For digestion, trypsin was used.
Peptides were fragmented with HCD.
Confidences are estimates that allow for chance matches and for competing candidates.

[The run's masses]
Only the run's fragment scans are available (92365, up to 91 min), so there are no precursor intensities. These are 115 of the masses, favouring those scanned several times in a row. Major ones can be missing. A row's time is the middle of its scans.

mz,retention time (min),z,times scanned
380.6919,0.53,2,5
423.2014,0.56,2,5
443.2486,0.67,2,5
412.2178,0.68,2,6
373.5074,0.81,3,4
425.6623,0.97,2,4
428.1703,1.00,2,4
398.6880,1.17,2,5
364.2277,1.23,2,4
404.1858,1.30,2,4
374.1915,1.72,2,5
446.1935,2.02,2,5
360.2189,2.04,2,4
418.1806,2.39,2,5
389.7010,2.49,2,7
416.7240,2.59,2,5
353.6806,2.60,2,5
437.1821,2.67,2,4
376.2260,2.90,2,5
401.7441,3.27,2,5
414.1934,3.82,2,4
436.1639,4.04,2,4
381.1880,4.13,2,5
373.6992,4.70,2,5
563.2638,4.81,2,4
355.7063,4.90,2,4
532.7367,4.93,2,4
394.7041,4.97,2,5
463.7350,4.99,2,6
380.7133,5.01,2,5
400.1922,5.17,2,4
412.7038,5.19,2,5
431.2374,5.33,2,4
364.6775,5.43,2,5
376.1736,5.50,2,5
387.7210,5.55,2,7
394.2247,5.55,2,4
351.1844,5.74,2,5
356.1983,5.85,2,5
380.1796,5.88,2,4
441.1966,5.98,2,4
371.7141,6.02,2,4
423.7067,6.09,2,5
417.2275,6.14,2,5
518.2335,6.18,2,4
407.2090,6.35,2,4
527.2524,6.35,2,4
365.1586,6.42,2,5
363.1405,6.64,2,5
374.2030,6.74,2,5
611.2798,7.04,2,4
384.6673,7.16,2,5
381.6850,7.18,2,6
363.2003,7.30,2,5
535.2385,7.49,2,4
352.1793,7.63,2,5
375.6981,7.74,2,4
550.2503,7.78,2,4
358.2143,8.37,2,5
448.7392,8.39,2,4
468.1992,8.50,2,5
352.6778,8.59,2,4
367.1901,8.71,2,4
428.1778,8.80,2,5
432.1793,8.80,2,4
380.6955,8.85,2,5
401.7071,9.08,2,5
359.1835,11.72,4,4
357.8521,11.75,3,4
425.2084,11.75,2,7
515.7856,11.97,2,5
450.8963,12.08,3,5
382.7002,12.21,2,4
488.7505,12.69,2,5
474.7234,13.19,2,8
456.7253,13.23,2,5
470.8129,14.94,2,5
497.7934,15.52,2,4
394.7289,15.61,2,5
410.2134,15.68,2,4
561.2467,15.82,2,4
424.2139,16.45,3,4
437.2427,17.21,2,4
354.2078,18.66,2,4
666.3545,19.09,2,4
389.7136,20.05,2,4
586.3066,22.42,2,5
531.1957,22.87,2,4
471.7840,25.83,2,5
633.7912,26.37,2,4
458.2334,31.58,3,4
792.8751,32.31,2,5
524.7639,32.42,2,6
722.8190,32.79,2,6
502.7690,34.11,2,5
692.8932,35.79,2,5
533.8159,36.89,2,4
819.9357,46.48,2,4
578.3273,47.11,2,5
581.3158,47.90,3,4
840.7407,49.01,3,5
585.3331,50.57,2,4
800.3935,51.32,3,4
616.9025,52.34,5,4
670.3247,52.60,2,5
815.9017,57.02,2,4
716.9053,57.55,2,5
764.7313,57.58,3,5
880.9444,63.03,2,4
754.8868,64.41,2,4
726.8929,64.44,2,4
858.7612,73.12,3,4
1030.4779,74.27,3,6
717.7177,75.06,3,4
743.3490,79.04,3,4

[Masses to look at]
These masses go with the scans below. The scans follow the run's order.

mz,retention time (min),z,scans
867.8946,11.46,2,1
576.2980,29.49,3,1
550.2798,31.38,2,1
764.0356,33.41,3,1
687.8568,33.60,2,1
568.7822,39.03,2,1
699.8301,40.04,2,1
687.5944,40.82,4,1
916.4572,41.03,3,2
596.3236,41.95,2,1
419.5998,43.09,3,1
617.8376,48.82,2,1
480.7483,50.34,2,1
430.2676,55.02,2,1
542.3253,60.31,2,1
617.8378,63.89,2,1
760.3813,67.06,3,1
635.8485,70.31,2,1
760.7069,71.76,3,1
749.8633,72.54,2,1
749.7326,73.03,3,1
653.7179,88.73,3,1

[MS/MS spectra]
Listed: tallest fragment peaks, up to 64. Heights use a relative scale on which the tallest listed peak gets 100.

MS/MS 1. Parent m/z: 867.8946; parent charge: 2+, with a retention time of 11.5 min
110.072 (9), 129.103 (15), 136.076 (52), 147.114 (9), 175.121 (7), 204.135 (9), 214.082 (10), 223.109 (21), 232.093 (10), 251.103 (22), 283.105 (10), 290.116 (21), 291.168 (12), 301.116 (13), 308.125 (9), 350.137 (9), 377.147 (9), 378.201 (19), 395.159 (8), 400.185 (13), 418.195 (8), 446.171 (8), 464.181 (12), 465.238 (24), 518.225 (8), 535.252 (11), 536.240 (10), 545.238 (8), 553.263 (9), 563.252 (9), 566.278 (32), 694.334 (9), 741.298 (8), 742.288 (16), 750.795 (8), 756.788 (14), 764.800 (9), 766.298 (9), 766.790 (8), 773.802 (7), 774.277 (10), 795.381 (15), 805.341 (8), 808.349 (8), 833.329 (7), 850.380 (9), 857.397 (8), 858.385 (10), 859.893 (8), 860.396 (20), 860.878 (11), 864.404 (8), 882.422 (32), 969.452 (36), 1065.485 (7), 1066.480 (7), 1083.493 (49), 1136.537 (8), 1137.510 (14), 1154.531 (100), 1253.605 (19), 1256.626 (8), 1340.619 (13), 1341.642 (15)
Peptide call: YSGSSVANSSTQTSSSGK 0.99
Fragment annotation: 1154.531 -> y12, 136.076 -> Y immonium, 1083.493 -> y11, 969.452 -> y10, 566.278 -> y6, 882.422 -> y9, 465.238 -> y5, 251.103 -> b2, 290.116 -> b3-H2O, 223.109 -> a2, 378.201 -> y4, 1253.605 -> y13, 795.381 -> y8, 129.103 -> y1-H2O, 1137.510 -> y12-NH3, 1340.619 -> y14, 291.168 -> y3, 464.181 -> b5-H2O, 232.093 -> SGS internal, 214.082 -> SGS-H2O internal, 563.252 -> b6-H2O, 694.334 -> y7, 204.135 -> y2, 147.114 -> y1, 377.147 -> b4-H2O, 308.125 -> b3, 1136.537 -> y12-H2O, 395.159 -> b4, 418.195 -> STQT internal, 864.404 -> y9-H2O, 1066.480 -> y11-NH3, 1065.485 -> y11-H2O

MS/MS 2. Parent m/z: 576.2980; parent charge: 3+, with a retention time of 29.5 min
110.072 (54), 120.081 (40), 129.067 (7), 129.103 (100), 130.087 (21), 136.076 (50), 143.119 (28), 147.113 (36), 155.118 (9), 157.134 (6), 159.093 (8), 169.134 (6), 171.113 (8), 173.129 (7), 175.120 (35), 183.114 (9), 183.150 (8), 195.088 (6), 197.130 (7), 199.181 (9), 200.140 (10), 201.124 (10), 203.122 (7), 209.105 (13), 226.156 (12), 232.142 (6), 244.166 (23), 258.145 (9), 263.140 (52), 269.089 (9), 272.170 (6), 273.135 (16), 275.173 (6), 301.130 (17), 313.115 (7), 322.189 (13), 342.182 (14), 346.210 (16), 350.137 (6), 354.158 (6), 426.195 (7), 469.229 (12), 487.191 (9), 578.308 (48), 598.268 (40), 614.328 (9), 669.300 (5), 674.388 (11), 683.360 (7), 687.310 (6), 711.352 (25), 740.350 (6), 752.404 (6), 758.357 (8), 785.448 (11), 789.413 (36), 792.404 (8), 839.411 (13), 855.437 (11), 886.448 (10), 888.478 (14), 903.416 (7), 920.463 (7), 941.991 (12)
Peptide call: AHLM[Oxidation]EIQINGGTIADK 0.90
Fragment annotation: 129.103 -> y1-H2O, 110.072 -> H immonium, 598.268 -> b5, 147.113 -> y1, 711.352 -> b6, 130.087 -> y1-NH3, 888.478 -> y9, 322.189 -> b3, 839.411 -> b7, 209.105 -> b2, 469.229 -> b4, 683.360 -> a6

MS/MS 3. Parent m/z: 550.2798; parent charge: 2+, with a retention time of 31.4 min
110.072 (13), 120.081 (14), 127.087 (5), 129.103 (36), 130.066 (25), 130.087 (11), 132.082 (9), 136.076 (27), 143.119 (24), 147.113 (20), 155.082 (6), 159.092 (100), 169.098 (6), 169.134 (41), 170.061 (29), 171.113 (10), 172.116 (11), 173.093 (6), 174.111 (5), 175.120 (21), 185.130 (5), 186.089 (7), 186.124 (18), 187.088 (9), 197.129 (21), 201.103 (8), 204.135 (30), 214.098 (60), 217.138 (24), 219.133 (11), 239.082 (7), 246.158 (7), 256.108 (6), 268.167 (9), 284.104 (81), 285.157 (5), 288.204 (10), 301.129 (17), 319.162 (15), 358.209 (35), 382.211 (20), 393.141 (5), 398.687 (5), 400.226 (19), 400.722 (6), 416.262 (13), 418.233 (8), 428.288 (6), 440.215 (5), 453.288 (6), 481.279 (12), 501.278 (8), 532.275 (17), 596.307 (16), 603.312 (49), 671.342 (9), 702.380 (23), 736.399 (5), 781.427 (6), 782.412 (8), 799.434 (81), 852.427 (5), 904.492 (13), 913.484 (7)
Peptide call: WNPVANVDGK 0.99
Fragment annotation: 159.092 -> W immonium, 799.434 -> y8, 284.104 -> b2-NH3, 603.312 -> y6, 169.134 -> PV-CO internal, 129.103 -> y1-H2O, 204.135 -> y2, 143.119 -> VA-CO internal, 702.380 -> y7, 197.129 -> PV internal, 382.211 -> NPVA internal, 147.113 -> y1, 186.124 -> y2-H2O, 532.275 -> y5, 301.129 -> b2, 596.307 -> PVANVD internal, 319.162 -> y3, 481.279 -> PVANV internal, 130.087 -> y1-NH3, 171.113 -> VA internal, 268.167 -> PVA internal, 418.233 -> y4, 782.412 -> y8-NH3, 913.484 -> y9, 186.089 -> AN internal, 781.427 -> y8-H2O, 285.157 -> VAN internal

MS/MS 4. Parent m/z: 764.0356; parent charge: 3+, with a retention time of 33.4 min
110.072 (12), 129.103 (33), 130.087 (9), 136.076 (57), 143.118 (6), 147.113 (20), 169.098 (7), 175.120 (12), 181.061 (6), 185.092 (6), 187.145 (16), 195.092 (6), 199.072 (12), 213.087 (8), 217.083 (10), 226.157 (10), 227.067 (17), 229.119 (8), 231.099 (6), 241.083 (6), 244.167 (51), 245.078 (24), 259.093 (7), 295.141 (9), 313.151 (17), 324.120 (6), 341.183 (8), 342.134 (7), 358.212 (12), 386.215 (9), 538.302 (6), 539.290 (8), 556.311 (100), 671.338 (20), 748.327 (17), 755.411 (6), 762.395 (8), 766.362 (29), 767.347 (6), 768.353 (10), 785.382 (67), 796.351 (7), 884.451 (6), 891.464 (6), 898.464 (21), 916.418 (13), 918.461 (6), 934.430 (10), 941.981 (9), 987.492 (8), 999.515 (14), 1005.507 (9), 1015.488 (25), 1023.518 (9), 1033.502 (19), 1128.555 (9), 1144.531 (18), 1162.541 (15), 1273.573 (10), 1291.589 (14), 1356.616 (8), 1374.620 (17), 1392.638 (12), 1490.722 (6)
Peptide call: EDYTTRPAVEETINDPTNPK 0.99
Fragment annotation: 556.311 -> y5, 785.382 -> y7, 136.076 -> Y immonium, 244.167 -> y2, 129.103 -> y1-H2O, 1015.488 -> b9-H2O, 245.078 -> b2, 898.464 -> y8, 671.338 -> y6, 147.113 -> y1, 1033.502 -> b9, 1144.531 -> b10-H2O, 227.067 -> b2-H2O, 748.327 -> b6-H2O, 313.151 -> PTN internal, 1374.620 -> b12-H2O, 1162.541 -> b10, 1291.589 -> b11, 999.515 -> y9, 916.418 -> b16 2+, 1392.638 -> b12, 358.212 -> y3, 226.157 -> y2-H2O, 217.083 -> a2, 768.353 -> y7-NH3, 1273.573 -> b11-H2O, 934.430 -> b8, 295.141 -> PTN-H2O internal, 1128.555 -> y10, 941.981 -> y17 2+, 130.087 -> y1-NH3, 1005.507 -> a9, 1023.518 -> y18 2+, 229.119 -> VE internal, 213.087 -> DP internal, 539.290 -> y5-NH3, 341.183 -> y3-NH3, 259.093 -> EE internal, 169.098 -> PA internal, 891.464 -> y16 2+, 241.083 -> EE-H2O internal, 185.092 -> DP-CO internal, 538.302 -> y5-H2O, 231.099 -> ET internal

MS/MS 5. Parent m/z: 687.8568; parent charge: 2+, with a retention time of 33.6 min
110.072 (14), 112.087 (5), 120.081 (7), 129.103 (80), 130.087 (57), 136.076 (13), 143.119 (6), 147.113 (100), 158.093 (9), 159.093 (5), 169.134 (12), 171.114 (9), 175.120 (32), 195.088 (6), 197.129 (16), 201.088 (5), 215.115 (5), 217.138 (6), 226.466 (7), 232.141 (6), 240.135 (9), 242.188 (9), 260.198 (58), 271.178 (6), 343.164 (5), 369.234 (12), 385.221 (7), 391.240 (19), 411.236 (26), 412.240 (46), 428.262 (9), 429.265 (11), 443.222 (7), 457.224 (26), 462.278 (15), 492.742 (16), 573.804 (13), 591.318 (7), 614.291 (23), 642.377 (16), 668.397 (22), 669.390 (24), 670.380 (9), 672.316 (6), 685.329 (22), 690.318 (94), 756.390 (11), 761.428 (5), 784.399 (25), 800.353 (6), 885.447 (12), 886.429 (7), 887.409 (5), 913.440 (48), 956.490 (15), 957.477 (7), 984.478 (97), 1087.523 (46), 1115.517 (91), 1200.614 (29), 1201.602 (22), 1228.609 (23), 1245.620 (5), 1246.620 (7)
Peptide call: IDRNDAVEAMLK 0.99
Fragment annotation: 147.113 -> y1, 984.478 -> b9, 1115.517 -> b10, 129.103 -> y1-H2O, 260.198 -> y2, 130.087 -> y1-NH3, 913.440 -> b8, 1087.523 -> a10, 1200.614 -> a11, 457.224 -> b8 2+, 784.399 -> b7, 1228.609 -> b11, 614.291 -> b5, 685.329 -> b6, 391.240 -> y3, 492.742 -> b9 2+, 462.278 -> y4, 573.804 -> y10 2+, 885.447 -> a8, 171.114 -> AV internal, 242.188 -> y2-H2O, 385.221 -> b3, 591.318 -> y5, 143.119 -> AV-CO internal, 761.428 -> y7, 343.164 -> b6 2+, 112.087 -> R-NH3 immonium, 201.088 -> EA internal

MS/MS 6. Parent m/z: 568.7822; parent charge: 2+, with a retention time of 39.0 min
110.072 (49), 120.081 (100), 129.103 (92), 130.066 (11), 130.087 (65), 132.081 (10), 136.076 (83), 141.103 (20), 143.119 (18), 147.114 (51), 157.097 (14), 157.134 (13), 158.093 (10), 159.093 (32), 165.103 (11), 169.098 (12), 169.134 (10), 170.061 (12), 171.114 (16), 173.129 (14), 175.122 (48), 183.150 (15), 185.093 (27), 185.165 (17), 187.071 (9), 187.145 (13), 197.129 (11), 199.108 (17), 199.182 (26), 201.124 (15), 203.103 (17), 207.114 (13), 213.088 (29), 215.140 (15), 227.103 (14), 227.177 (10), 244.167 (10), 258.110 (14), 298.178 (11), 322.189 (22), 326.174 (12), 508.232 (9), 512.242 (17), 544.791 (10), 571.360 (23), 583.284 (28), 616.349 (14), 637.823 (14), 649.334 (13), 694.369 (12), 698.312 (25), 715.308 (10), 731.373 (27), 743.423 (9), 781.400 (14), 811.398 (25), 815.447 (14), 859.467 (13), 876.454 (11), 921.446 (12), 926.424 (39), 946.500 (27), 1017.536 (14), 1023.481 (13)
Peptide call: LPDLDSYASR 0.99
Fragment annotation: 136.076 -> Y immonium, 175.122 -> y1, 926.424 -> y8, 583.284 -> y5, 811.398 -> y7, 698.312 -> y6, 512.242 -> y9 2+, 183.150 -> a2, 1023.481 -> y9, 326.174 -> b3, 298.178 -> a3, 158.093 -> y1-NH3

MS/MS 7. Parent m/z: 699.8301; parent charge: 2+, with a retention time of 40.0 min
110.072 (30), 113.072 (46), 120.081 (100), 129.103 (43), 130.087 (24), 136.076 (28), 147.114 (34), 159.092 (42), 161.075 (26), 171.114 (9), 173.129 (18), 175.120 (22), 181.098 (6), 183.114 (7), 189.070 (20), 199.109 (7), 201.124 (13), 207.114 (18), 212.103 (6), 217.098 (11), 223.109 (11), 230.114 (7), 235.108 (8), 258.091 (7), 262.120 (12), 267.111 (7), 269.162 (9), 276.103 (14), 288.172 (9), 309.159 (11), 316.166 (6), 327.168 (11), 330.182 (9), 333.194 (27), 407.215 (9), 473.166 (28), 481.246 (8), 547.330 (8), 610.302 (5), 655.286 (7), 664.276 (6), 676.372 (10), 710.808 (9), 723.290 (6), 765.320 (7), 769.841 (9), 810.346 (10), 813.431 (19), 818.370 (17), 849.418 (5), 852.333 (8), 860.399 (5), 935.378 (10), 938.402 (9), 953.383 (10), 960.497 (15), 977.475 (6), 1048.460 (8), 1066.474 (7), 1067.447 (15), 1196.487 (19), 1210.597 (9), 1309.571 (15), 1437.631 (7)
Peptide call: GMSYFHETIWK 0.99
Fragment annotation: 120.081 -> F immonium, 129.103 -> y1-H2O, 159.092 -> W immonium, 147.114 -> y1, 110.072 -> H immonium, 136.076 -> Y immonium, 333.194 -> y2, 161.075 -> a2, 130.087 -> y1-NH3, 189.070 -> b2, 813.431 -> y6, 960.497 -> y7, 276.103 -> b3, 953.383 -> b8, 676.372 -> y5, 935.378 -> b8-H2O, 1210.597 -> y9, 407.215 -> y6 2+, 547.330 -> y4, 1048.460 -> b9-H2O, 481.246 -> HETI internal, 852.333 -> b7, 1066.474 -> b9, 258.091 -> b3-H2O, 267.111 -> HE internal, 316.166 -> y2-NH3, 723.290 -> b6

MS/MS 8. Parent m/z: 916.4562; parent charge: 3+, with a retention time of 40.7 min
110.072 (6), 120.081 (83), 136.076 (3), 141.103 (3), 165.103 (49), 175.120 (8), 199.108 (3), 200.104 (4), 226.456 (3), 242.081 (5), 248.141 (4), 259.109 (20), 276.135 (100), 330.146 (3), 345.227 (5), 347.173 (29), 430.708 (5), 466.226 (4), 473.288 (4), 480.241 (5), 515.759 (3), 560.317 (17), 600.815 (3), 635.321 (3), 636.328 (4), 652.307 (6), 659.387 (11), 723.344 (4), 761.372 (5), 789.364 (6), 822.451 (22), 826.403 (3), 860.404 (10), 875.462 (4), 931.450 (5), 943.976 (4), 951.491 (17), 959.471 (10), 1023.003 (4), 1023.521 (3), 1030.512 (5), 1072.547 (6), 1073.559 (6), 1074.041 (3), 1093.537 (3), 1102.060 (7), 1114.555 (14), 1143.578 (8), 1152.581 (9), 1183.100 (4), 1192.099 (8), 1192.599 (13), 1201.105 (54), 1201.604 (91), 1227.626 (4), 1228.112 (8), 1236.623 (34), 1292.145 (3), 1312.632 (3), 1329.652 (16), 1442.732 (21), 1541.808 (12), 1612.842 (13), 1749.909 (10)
Peptide call: FQAPTGTGTHHAVLQSYEYVSQGLR 0.99
Fragment annotation: 276.135 -> b2, 1201.604 -> y10, 120.081 -> F immonium, 1201.105 -> y22 2+, 1236.623 -> y23 2+, 347.173 -> b3, 822.451 -> y7, 1442.732 -> y12, 259.109 -> b2-NH3, 560.317 -> y5, 951.491 -> y8, 1329.652 -> y11, 1114.555 -> y9, 1192.599 -> y22-NH3 2+, 1612.842 -> y14, 1541.808 -> y13, 659.387 -> y6, 1749.909 -> y15, 1152.581 -> y21 2+, 1228.112 -> y23-NH3 2+, 175.120 -> y1, 1192.099 -> y22-H2O 2+, 1143.578 -> y21-H2O 2+, 1102.060 -> y20 2+, 110.072 -> H immonium, 1073.559 -> y19 2+, 345.227 -> y3, 248.141 -> a2, 200.104 -> QA internal, 473.288 -> y4, 943.976 -> y16 2+, 1227.626 -> y23-H2O 2+, 875.462 -> y15 2+, 1312.632 -> y11-NH3, 330.146 -> b3-NH3, 1292.145 -> y24-NH3 2+, 199.108 -> PT internal, 136.076 -> Y immonium, 1093.537 -> y20-NH3 2+

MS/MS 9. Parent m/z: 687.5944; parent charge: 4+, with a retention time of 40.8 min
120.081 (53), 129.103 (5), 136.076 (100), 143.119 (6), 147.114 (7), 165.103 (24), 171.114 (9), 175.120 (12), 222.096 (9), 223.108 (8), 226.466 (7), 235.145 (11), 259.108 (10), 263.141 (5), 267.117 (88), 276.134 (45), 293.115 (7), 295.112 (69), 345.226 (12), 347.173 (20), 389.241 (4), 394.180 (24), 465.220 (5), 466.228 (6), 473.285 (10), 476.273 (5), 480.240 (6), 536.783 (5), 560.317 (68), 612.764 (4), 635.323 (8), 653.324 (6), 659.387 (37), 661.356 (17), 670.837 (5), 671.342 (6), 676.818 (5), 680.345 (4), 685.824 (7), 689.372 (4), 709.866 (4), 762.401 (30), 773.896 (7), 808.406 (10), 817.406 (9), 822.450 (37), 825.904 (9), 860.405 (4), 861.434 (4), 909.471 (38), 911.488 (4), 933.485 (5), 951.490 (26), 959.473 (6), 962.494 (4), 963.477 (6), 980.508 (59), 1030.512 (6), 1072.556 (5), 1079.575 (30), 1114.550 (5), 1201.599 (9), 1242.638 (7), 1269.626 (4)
Same neutral mass as scan 8, at another charge and at about the same time. Shared peaks include scan 8's y3, y4, y5, y6, y7, y8, y9 and y10.
Peptide call: FQAPTGTGTHHAVLQSYEYVSQGLR 0.99
Fragment annotation: 136.076 -> Y immonium, 560.317 -> y5, 120.081 -> F immonium, 276.134 -> b2, 822.450 -> y7, 659.387 -> y6, 762.401 -> y13-H2O 2+, 951.490 -> y8, 347.173 -> b3, 345.226 -> y3, 175.120 -> y1, 235.145 -> YV-CO internal, 473.285 -> y4, 808.406 -> b16-H2O 2+, 259.108 -> b2-NH3, 1201.599 -> y10, 171.114 -> AV internal, 817.406 -> b16 2+, 773.896 -> b15 2+, 293.115 -> YE internal, 143.119 -> AV-CO internal, 653.324 -> b13 2+, 263.141 -> YV internal, 1114.550 -> y9, 933.485 -> y8-H2O, 709.866 -> b14 2+

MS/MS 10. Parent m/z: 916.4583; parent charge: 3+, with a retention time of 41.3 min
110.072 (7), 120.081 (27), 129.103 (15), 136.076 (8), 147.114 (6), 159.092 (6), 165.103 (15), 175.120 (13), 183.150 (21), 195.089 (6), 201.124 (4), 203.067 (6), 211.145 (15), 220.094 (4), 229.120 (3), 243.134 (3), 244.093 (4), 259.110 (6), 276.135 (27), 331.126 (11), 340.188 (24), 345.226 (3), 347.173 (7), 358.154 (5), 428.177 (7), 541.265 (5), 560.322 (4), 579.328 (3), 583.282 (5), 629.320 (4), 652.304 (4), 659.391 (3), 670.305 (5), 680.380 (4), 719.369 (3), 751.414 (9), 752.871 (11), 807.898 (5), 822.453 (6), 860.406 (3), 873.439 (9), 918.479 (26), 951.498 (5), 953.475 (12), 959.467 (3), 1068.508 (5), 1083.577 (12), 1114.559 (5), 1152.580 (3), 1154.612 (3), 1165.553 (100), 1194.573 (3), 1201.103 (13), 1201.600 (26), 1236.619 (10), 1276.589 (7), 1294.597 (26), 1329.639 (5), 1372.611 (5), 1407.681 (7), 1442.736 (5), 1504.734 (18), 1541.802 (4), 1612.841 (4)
Same neutral mass as scan 9, in a different charge state and at about the same time. Recurring here: scan 9's y1, y3, y5, y6, y7, y8, y9 and y10.
Peptide call: FQAPTGTGTHHAVLQSYEYVSQGLR 0.99
Fragment annotation: 276.135 -> b2, 120.081 -> F immonium, 1201.600 -> y10, 1201.103 -> y22 2+, 175.120 -> y1, 1236.619 -> y23 2+, 136.076 -> Y immonium, 347.173 -> b3, 110.072 -> H immonium, 822.453 -> y7, 259.110 -> b2-NH3, 1329.639 -> y11, 951.498 -> y8, 1442.736 -> y12, 1114.559 -> y9, 560.322 -> y5, 1612.841 -> y14, 1541.802 -> y13, 1152.580 -> y21 2+, 345.226 -> y3, 659.391 -> y6

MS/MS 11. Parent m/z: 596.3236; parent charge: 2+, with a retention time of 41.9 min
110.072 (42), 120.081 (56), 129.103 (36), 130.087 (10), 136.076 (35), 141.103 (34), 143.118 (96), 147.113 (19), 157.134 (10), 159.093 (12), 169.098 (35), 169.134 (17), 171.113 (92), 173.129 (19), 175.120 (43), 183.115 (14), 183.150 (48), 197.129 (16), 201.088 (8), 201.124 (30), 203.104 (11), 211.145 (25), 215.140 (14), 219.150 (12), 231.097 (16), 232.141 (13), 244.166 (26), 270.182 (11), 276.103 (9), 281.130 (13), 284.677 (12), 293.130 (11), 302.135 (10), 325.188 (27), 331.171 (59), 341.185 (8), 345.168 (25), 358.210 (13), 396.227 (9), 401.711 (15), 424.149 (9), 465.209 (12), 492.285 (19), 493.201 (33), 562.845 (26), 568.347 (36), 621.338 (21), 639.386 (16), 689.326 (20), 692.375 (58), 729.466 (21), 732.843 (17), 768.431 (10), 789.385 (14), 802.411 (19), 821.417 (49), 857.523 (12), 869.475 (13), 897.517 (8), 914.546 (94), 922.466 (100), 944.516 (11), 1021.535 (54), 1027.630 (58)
Peptide call: AVVTEAEFLGR 0.99
Fragment annotation: 922.466 -> y8, 143.118 -> a2, 171.113 -> b2, 692.375 -> y6, 120.081 -> F immonium, 1021.535 -> y9, 821.417 -> y7, 175.120 -> y1, 621.338 -> y5, 232.141 -> y2, 270.182 -> b3, 302.135 -> TEA internal

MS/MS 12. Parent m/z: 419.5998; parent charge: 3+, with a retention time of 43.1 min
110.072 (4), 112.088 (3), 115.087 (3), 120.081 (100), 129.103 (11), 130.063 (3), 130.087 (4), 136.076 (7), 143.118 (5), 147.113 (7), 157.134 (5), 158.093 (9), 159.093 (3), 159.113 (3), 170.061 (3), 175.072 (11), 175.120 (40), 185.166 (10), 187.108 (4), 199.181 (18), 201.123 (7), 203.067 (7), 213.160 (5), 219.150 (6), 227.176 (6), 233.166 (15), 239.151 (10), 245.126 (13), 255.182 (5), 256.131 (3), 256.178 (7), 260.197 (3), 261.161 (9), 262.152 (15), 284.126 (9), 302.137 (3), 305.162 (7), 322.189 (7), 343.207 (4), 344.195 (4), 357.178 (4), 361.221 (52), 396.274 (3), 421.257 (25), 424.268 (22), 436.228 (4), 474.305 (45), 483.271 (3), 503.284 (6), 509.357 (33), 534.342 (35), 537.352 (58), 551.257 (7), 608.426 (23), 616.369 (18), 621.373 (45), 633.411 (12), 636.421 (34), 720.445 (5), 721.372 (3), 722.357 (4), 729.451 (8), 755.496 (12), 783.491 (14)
Peptide call: VRPALVFLVSR 0.99
Fragment annotation: 120.081 -> F immonium, 537.352 -> b5, 361.221 -> y3, 621.373 -> y5, 474.305 -> y4, 175.120 -> y1, 636.421 -> b6, 509.357 -> a5, 608.426 -> a6, 424.268 -> b4, 233.166 -> FL-CO internal, 262.152 -> y2, 783.491 -> b7, 245.126 -> y2-NH3, 755.496 -> a7, 239.151 -> b2-NH3, 185.166 -> LV-CO internal, 261.161 -> FL internal, 158.093 -> y1-NH3, 256.178 -> b2, 213.160 -> LV internal, 720.445 -> y6, 344.195 -> y3-NH3, 187.108 -> VS internal, 343.207 -> y3-H2O, 112.088 -> R-NH3 immonium, 159.113 -> VS-CO internal, 396.274 -> a4

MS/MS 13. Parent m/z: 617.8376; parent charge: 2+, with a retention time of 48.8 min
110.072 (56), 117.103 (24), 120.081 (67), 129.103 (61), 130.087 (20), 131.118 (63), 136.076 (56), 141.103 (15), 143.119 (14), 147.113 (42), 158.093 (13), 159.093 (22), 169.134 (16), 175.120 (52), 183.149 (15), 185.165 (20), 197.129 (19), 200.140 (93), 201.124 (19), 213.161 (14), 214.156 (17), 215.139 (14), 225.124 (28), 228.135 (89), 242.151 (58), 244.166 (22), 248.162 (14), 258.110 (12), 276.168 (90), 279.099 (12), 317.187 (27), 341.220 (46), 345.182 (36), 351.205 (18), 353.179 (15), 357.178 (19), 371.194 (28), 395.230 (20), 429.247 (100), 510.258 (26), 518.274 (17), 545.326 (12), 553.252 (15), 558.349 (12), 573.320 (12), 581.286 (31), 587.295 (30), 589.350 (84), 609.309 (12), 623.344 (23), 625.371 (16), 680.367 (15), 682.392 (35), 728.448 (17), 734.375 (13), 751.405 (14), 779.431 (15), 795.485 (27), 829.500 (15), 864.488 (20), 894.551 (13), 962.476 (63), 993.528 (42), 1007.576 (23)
Peptide call: VQEVVSEIFGK 0.75
Fragment annotation: 200.140 -> a2, 228.135 -> b2, 120.081 -> F immonium, 129.103 -> y1-H2O, 147.113 -> y1, 130.087 -> y1-NH3, 357.178 -> b3, 351.205 -> y3, 779.431 -> y7, 680.367 -> y6

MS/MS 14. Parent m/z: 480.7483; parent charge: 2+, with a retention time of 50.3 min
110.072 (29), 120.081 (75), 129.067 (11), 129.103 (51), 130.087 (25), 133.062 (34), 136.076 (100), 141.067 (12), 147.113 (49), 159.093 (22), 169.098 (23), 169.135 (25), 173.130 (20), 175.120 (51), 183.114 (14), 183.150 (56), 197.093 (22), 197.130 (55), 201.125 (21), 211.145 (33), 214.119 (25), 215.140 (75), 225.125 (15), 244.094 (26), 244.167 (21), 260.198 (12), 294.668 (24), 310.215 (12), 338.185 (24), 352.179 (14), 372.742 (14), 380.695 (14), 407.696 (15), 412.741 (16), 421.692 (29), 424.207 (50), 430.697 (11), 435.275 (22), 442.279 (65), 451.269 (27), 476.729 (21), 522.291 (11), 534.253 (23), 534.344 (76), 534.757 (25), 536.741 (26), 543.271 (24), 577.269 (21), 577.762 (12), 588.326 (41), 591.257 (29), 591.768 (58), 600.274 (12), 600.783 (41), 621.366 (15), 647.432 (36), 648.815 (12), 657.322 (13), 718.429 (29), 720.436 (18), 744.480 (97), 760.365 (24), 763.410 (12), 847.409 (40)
Peptide call: LSGDHLYR 0.99
Fragment annotation: 136.076 -> Y immonium, 175.120 -> y1, 424.207 -> y7 2+, 588.326 -> y4, 847.409 -> y7, 110.072 -> H immonium, 451.269 -> y3, 294.668 -> y4 2+, 338.185 -> y2, 760.365 -> y6, 201.125 -> b2, 173.130 -> a2, 380.695 -> y6 2+, 352.179 -> y5 2+, 183.114 -> b2-H2O

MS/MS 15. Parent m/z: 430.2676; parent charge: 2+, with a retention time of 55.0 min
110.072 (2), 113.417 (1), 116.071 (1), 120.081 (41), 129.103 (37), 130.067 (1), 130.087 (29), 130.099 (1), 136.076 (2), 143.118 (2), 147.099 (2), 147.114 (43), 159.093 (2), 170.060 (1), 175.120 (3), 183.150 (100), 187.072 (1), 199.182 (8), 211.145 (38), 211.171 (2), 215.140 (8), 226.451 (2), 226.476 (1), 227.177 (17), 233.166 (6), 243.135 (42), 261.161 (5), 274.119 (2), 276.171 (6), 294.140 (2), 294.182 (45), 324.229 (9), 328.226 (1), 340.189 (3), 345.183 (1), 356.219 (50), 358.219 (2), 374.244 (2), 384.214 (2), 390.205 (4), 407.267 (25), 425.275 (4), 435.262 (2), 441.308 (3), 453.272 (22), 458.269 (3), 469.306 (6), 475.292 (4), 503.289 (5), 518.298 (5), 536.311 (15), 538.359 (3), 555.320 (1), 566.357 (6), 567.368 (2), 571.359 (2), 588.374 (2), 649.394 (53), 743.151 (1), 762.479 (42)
Peptide call: PLLELFK 0.98
Fragment annotation: 183.150 -> a2, 649.394 -> y5, 356.219 -> LLE internal, 294.182 -> y2, 147.114 -> y1, 762.479 -> y6, 243.135 -> LE internal, 120.081 -> F immonium, 211.145 -> b2, 129.103 -> y1-H2O, 130.087 -> y1-NH3, 407.267 -> y3, 453.272 -> b4, 227.177 -> LL internal, 536.311 -> y4, 324.229 -> b3, 199.182 -> LL-CO internal, 215.140 -> LE-CO internal, 276.171 -> y2-H2O, 469.306 -> LLEL internal, 233.166 -> LF-CO internal, 566.357 -> b5, 261.161 -> LF internal, 503.289 -> LELF internal, 518.298 -> y4-H2O, 425.275 -> a4, 390.205 -> ELF internal, 538.359 -> a5, 435.262 -> b4-H2O

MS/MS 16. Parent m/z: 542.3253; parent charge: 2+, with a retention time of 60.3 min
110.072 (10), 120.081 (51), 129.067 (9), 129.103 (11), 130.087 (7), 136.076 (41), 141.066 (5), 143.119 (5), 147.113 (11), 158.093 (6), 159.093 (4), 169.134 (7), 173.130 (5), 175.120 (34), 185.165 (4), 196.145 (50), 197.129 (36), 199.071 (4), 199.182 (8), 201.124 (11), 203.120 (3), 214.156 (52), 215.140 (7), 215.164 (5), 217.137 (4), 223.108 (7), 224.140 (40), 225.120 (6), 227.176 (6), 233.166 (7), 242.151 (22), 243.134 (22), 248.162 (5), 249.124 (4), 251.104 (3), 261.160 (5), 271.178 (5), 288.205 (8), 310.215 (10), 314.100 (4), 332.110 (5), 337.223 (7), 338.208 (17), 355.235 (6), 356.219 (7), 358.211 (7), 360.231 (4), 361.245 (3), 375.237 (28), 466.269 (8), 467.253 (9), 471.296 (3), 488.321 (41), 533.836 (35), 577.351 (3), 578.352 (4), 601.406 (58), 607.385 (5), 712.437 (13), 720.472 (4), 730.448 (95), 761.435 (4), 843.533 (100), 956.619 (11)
Peptide call: YSLIFVITK 0.70
Fragment annotation: 120.081 -> F immonium, 136.076 -> Y immonium, 129.103 -> y1-H2O, 147.113 -> y1, 223.108 -> a2, 130.087 -> y1-NH3, 248.162 -> y2, 607.385 -> y5, 720.472 -> y6, 251.104 -> b2, 361.245 -> y3

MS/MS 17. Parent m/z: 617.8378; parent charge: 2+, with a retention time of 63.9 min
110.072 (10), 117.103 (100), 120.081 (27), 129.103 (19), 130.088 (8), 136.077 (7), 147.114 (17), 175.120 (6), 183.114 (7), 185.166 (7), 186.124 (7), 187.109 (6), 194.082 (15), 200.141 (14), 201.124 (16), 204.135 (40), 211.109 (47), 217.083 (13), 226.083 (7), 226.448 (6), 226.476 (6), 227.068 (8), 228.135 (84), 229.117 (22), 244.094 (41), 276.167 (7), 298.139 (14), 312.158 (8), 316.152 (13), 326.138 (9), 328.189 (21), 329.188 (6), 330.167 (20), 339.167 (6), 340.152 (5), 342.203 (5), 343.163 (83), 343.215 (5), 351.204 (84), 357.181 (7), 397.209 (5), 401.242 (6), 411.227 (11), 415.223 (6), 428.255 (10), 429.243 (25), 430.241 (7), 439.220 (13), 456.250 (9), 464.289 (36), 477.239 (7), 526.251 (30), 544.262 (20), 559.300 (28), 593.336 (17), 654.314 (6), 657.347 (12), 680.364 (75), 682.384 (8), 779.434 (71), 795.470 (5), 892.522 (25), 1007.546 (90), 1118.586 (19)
Peptide call: VQDIVSEIFGK 0.90
Fragment annotation: 1007.546 -> y9, 351.204 -> y3, 228.135 -> b2, 343.163 -> b3, 680.364 -> y6, 779.434 -> y7, 211.109 -> b2-NH3, 244.094 -> QD internal, 204.135 -> y2, 464.289 -> y4, 559.300 -> y10-H2O 2+, 120.081 -> F immonium, 892.522 -> y8, 229.117 -> DI internal, 328.189 -> DIV internal, 330.167 -> SEI internal, 1118.586 -> y10-NH3, 129.103 -> y1-H2O, 593.336 -> y5, 147.114 -> y1, 201.124 -> DI-CO internal, 298.139 -> VSE-H2O internal, 200.141 -> a2, 316.152 -> VSE internal, 439.220 -> b4-NH3, 217.083 -> SE internal, 428.255 -> a4, 456.250 -> b4, 326.138 -> b3-NH3, 130.088 -> y1-NH3, 312.158 -> SEI-H2O internal, 357.181 -> QDI internal, 186.124 -> y2-H2O, 477.239 -> SEIF internal, 415.223 -> DIVS internal, 187.109 -> y2-NH3

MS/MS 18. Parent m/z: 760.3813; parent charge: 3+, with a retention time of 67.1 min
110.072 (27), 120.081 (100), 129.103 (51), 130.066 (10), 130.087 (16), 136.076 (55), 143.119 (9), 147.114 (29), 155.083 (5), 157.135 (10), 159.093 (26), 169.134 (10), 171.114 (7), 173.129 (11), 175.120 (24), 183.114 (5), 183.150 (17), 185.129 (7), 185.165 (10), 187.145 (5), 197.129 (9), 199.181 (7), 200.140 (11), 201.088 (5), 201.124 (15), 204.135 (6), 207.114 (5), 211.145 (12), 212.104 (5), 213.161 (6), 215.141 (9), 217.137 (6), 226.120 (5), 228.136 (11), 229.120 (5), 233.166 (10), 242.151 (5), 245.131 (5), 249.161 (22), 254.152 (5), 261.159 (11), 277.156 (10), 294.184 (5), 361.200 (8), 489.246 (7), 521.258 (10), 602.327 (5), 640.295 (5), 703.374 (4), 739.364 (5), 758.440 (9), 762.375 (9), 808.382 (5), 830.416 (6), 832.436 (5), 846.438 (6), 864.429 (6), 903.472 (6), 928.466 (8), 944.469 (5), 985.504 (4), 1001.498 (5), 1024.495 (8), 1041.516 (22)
Peptide call: YIASIANMLNFPNNNLNNGGK 0.99
Fragment annotation: 120.081 -> F immonium, 136.076 -> Y immonium, 129.103 -> y1-H2O, 147.114 -> y1, 249.161 -> a2, 1041.516 -> y10, 130.087 -> y1-NH3, 201.124 -> SI internal, 261.159 -> y3, 200.140 -> LN-CO internal, 173.129 -> SI-CO internal, 228.136 -> LN internal, 521.258 -> y10 2+, 277.156 -> b2, 157.135 -> IA-CO internal, 1024.495 -> y10-NH3, 185.129 -> IA internal, 489.246 -> y5, 830.416 -> y8, 204.135 -> y2, 846.438 -> b8-H2O, 864.429 -> b8, 212.104 -> PN internal, 245.131 -> y5 2+, 602.327 -> y6, 183.114 -> SI-H2O internal, 944.469 -> y9

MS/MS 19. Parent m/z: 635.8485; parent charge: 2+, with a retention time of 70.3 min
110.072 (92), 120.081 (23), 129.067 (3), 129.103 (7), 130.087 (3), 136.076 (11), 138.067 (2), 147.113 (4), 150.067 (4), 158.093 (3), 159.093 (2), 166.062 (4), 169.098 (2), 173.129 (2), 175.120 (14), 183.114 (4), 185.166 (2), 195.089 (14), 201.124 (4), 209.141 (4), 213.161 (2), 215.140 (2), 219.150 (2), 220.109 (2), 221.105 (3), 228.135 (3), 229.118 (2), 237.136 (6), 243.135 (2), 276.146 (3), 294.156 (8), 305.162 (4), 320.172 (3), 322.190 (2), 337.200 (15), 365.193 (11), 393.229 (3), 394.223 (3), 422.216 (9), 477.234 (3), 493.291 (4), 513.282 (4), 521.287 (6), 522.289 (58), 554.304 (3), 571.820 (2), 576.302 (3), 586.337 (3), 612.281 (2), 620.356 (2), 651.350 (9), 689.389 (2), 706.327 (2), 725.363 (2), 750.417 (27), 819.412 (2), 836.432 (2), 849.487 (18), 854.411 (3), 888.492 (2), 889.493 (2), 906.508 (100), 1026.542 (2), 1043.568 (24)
Peptide call: GAVHGVVESLFR 0.99
Fragment annotation: 906.508 -> y8, 110.072 -> H immonium, 522.289 -> y9 2+, 750.417 -> y6, 1043.568 -> y9, 120.081 -> F immonium, 849.487 -> y7, 337.200 -> a4, 175.120 -> y1, 195.089 -> HG internal, 365.193 -> b4, 422.216 -> b5, 651.350 -> y5, 294.156 -> VHG internal, 521.287 -> b6, 237.136 -> VH internal, 513.282 -> y9-H2O 2+, 209.141 -> VH-CO internal, 493.291 -> a6, 183.114 -> SL-H2O internal, 305.162 -> y2-NH3, 201.124 -> SL internal, 394.223 -> a5, 228.135 -> b3, 129.067 -> b2, 477.234 -> ESLF internal, 393.229 -> VHGV internal, 158.093 -> y1-NH3, 173.129 -> SL-CO internal, 571.820 -> y10 2+, 620.356 -> b7, 889.493 -> y8-H2O isotope, 322.190 -> y2, 888.492 -> y8-H2O, 1026.542 -> y9-NH3, 229.118 -> VE internal, 836.432 -> b9

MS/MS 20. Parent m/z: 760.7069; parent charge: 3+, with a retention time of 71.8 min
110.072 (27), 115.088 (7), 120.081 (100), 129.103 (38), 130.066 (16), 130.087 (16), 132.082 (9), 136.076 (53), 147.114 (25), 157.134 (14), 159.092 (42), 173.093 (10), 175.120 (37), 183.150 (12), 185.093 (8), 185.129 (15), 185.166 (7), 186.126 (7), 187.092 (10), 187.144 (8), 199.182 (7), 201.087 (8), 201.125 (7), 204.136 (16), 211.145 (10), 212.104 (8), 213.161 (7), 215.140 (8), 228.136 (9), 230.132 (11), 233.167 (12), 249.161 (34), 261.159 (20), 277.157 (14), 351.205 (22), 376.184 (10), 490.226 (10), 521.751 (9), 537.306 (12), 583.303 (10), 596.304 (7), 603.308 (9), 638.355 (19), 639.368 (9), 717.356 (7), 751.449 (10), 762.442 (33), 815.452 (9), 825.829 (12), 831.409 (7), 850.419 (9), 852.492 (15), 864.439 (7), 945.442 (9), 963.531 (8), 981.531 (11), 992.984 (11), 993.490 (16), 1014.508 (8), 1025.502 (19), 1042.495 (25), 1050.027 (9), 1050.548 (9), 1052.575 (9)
Relative to scan 18, this peptide measures about 0.98 Da heavier. Recurring here: scan 18's b2, b8, y1, y2 and y3. Shifted by that mass: that scan's y5 to 490.226, y6 to 603.308, y8 to 831.409, y9 to 945.442, y10 to 1042.495.
Peptide call: YIASIANMLNFPNNNLNN[Deamidated]GGK 0.98
Fragment annotation: 120.081 -> F immonium, 136.076 -> Y immonium, 129.103 -> y1-H2O, 249.161 -> a2, 147.114 -> y1, 1042.495 -> y10, 261.159 -> y3, 130.087 -> y1-NH3, 993.490 -> y19-H2O 2+, 204.136 -> y2, 277.157 -> b2, 376.184 -> y4, 490.226 -> y5, 945.442 -> y9, 603.308 -> y6, 1050.027 -> y20-H2O 2+, 521.751 -> y10 2+, 717.356 -> y7, 831.409 -> y8, 186.126 -> y2-H2O, 864.439 -> b8

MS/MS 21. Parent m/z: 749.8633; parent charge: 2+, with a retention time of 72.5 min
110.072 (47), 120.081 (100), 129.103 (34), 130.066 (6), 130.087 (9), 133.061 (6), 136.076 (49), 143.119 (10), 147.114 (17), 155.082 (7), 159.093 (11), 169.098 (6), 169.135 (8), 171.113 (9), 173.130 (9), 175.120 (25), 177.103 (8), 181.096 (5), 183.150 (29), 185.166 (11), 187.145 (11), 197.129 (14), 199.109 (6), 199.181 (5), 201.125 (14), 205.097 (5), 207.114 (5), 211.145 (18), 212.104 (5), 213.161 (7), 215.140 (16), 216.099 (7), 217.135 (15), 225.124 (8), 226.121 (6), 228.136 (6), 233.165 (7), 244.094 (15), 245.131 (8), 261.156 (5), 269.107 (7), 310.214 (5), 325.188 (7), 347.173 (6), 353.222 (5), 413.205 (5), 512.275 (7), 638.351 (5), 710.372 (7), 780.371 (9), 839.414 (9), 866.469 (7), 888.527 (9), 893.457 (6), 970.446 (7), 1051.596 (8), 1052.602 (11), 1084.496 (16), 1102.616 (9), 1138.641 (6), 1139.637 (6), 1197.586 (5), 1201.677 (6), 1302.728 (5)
Peptide call: GFPLNMESIMFGR 0.99
Fragment annotation: 120.081 -> F immonium, 175.120 -> y1, 1084.496 -> y9, 839.414 -> y7, 177.103 -> a2, 970.446 -> y8, 325.188 -> PLN internal, 710.372 -> y6, 347.173 -> y6-NH3 2+, 1197.586 -> y10, 205.097 -> b2

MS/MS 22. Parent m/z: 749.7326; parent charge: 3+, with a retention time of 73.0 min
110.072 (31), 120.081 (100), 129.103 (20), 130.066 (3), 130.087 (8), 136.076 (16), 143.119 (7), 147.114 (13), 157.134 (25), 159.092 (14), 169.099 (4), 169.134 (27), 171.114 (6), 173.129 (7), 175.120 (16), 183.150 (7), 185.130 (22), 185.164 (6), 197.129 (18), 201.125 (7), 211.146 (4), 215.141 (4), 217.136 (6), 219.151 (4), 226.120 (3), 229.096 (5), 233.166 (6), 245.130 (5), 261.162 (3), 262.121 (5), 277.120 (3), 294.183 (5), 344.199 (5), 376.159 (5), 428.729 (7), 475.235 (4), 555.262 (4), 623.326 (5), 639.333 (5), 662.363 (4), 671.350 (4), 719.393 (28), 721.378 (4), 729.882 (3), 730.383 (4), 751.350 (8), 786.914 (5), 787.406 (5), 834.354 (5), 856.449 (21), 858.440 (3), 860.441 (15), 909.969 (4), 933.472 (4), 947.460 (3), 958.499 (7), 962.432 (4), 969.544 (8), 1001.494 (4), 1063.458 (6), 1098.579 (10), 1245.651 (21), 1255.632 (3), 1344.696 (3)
Peptide call: ALFPVFNNVFELHGATLMAR 0.99
Fragment annotation: 120.081 -> F immonium, 110.072 -> H immonium, 719.393 -> y7, 169.134 -> PV-CO internal, 157.134 -> a2, 185.130 -> b2, 1245.651 -> y11, 856.449 -> y8, 197.129 -> PV internal, 175.120 -> y1, 860.441 -> y15 2+, 1098.579 -> y10, 969.544 -> y9, 428.729 -> y8 2+, 958.499 -> y17 2+, 217.136 -> FP-CO internal, 233.166 -> LF-CO internal, 623.326 -> y11 2+, 245.130 -> FP internal, 639.333 -> y17 3+, 229.096 -> NN internal, 786.914 -> y14 2+, 262.121 -> FN internal, 344.199 -> FPV internal, 721.378 -> y13-NH3 2+, 909.969 -> y16 2+, 730.383 -> y13 2+ isotope, 215.141 -> TL internal, 475.235 -> VFNN internal, 662.363 -> y6, 1344.696 -> y12, 277.120 -> FE internal, 729.882 -> y13 2+, 261.162 -> LF internal

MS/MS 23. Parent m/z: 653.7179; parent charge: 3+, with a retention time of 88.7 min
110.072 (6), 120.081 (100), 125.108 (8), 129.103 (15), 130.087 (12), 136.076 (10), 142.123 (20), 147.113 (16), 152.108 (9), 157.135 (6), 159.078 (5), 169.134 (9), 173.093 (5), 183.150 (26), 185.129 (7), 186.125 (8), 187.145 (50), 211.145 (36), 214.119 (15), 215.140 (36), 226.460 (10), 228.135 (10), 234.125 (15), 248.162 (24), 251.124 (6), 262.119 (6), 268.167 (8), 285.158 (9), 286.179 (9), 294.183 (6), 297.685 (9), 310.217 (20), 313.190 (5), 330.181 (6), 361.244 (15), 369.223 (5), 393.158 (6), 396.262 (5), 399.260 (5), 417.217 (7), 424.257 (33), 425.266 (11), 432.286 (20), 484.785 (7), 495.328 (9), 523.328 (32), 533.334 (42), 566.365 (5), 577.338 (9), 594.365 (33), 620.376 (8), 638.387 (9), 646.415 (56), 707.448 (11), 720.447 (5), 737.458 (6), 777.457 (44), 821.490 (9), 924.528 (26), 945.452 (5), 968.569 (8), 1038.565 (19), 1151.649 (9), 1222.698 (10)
Peptide call: LTPLVNVALNFMLTALTK 0.99
Fragment annotation: 120.081 -> F immonium, 646.415 -> y6, 187.145 -> a2, 777.457 -> y7, 533.334 -> y5, 215.140 -> b2, 211.145 -> PL internal, 424.257 -> PLVN internal, 594.365 -> PLVNVA internal, 523.328 -> PLVNV internal, 183.150 -> PL-CO internal, 924.528 -> y8, 248.162 -> y2, 432.286 -> y4, 1038.565 -> y9, 147.113 -> y1, 361.244 -> y3, 214.119 -> VN internal, 129.103 -> y1-H2O, 234.125 -> NF-CO internal, 130.087 -> y1-NH3, 228.135 -> LN internal, 1222.698 -> y11, 286.179 -> LTA internal, 285.158 -> NVA internal, 1151.649 -> y10, 638.387 -> b6, 268.167 -> LTA-H2O internal, 620.376 -> b6-H2O, 186.125 -> VN-CO internal, 185.129 -> AL internal, 417.217 -> MLTA internal, 294.183 -> b3-H2O, 737.458 -> b7, 393.158 -> NFM internal, 262.119 -> NF internal, 157.135 -> AL-CO internal, 173.093 -> TA internal, 399.260 -> LTAL internal, 313.190 -> VNV internal

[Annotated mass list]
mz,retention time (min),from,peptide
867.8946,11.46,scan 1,YSGSSVANSSTQTSSSGK
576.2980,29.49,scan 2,AHLM[Oxidation]EIQINGGTIADK
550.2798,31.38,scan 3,WNPVANVDGK
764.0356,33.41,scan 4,EDYTTRPAVEETINDPTNPK
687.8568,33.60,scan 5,IDRNDAVEAMLK
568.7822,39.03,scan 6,LPDLDSYASR
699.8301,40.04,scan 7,GMSYFHETIWK
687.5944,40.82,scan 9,FQAPTGTGTHHAVLQSYEYVSQGLR
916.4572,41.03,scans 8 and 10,FQAPTGTGTHHAVLQSYEYVSQGLR
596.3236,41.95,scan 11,AVVTEAEFLGR
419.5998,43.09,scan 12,VRPALVFLVSR
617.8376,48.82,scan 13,VQEVVSEIFGK (uncertain)
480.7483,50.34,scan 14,LSGDHLYR
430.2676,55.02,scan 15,PLLELFK
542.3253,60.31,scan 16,YSLIFVITK (uncertain)
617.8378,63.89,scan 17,VQDIVSEIFGK
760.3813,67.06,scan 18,YIASIANMLNFPNNNLNNGGK
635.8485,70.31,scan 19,GAVHGVVESLFR
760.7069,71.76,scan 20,YIASIANMLNFPNNNLNN[Deamidated]GGK
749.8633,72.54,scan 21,GFPLNMESIMFGR
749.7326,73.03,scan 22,ALFPVFNNVFELHGATLMAR
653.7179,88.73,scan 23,LTPLVNVALNFMLTALTK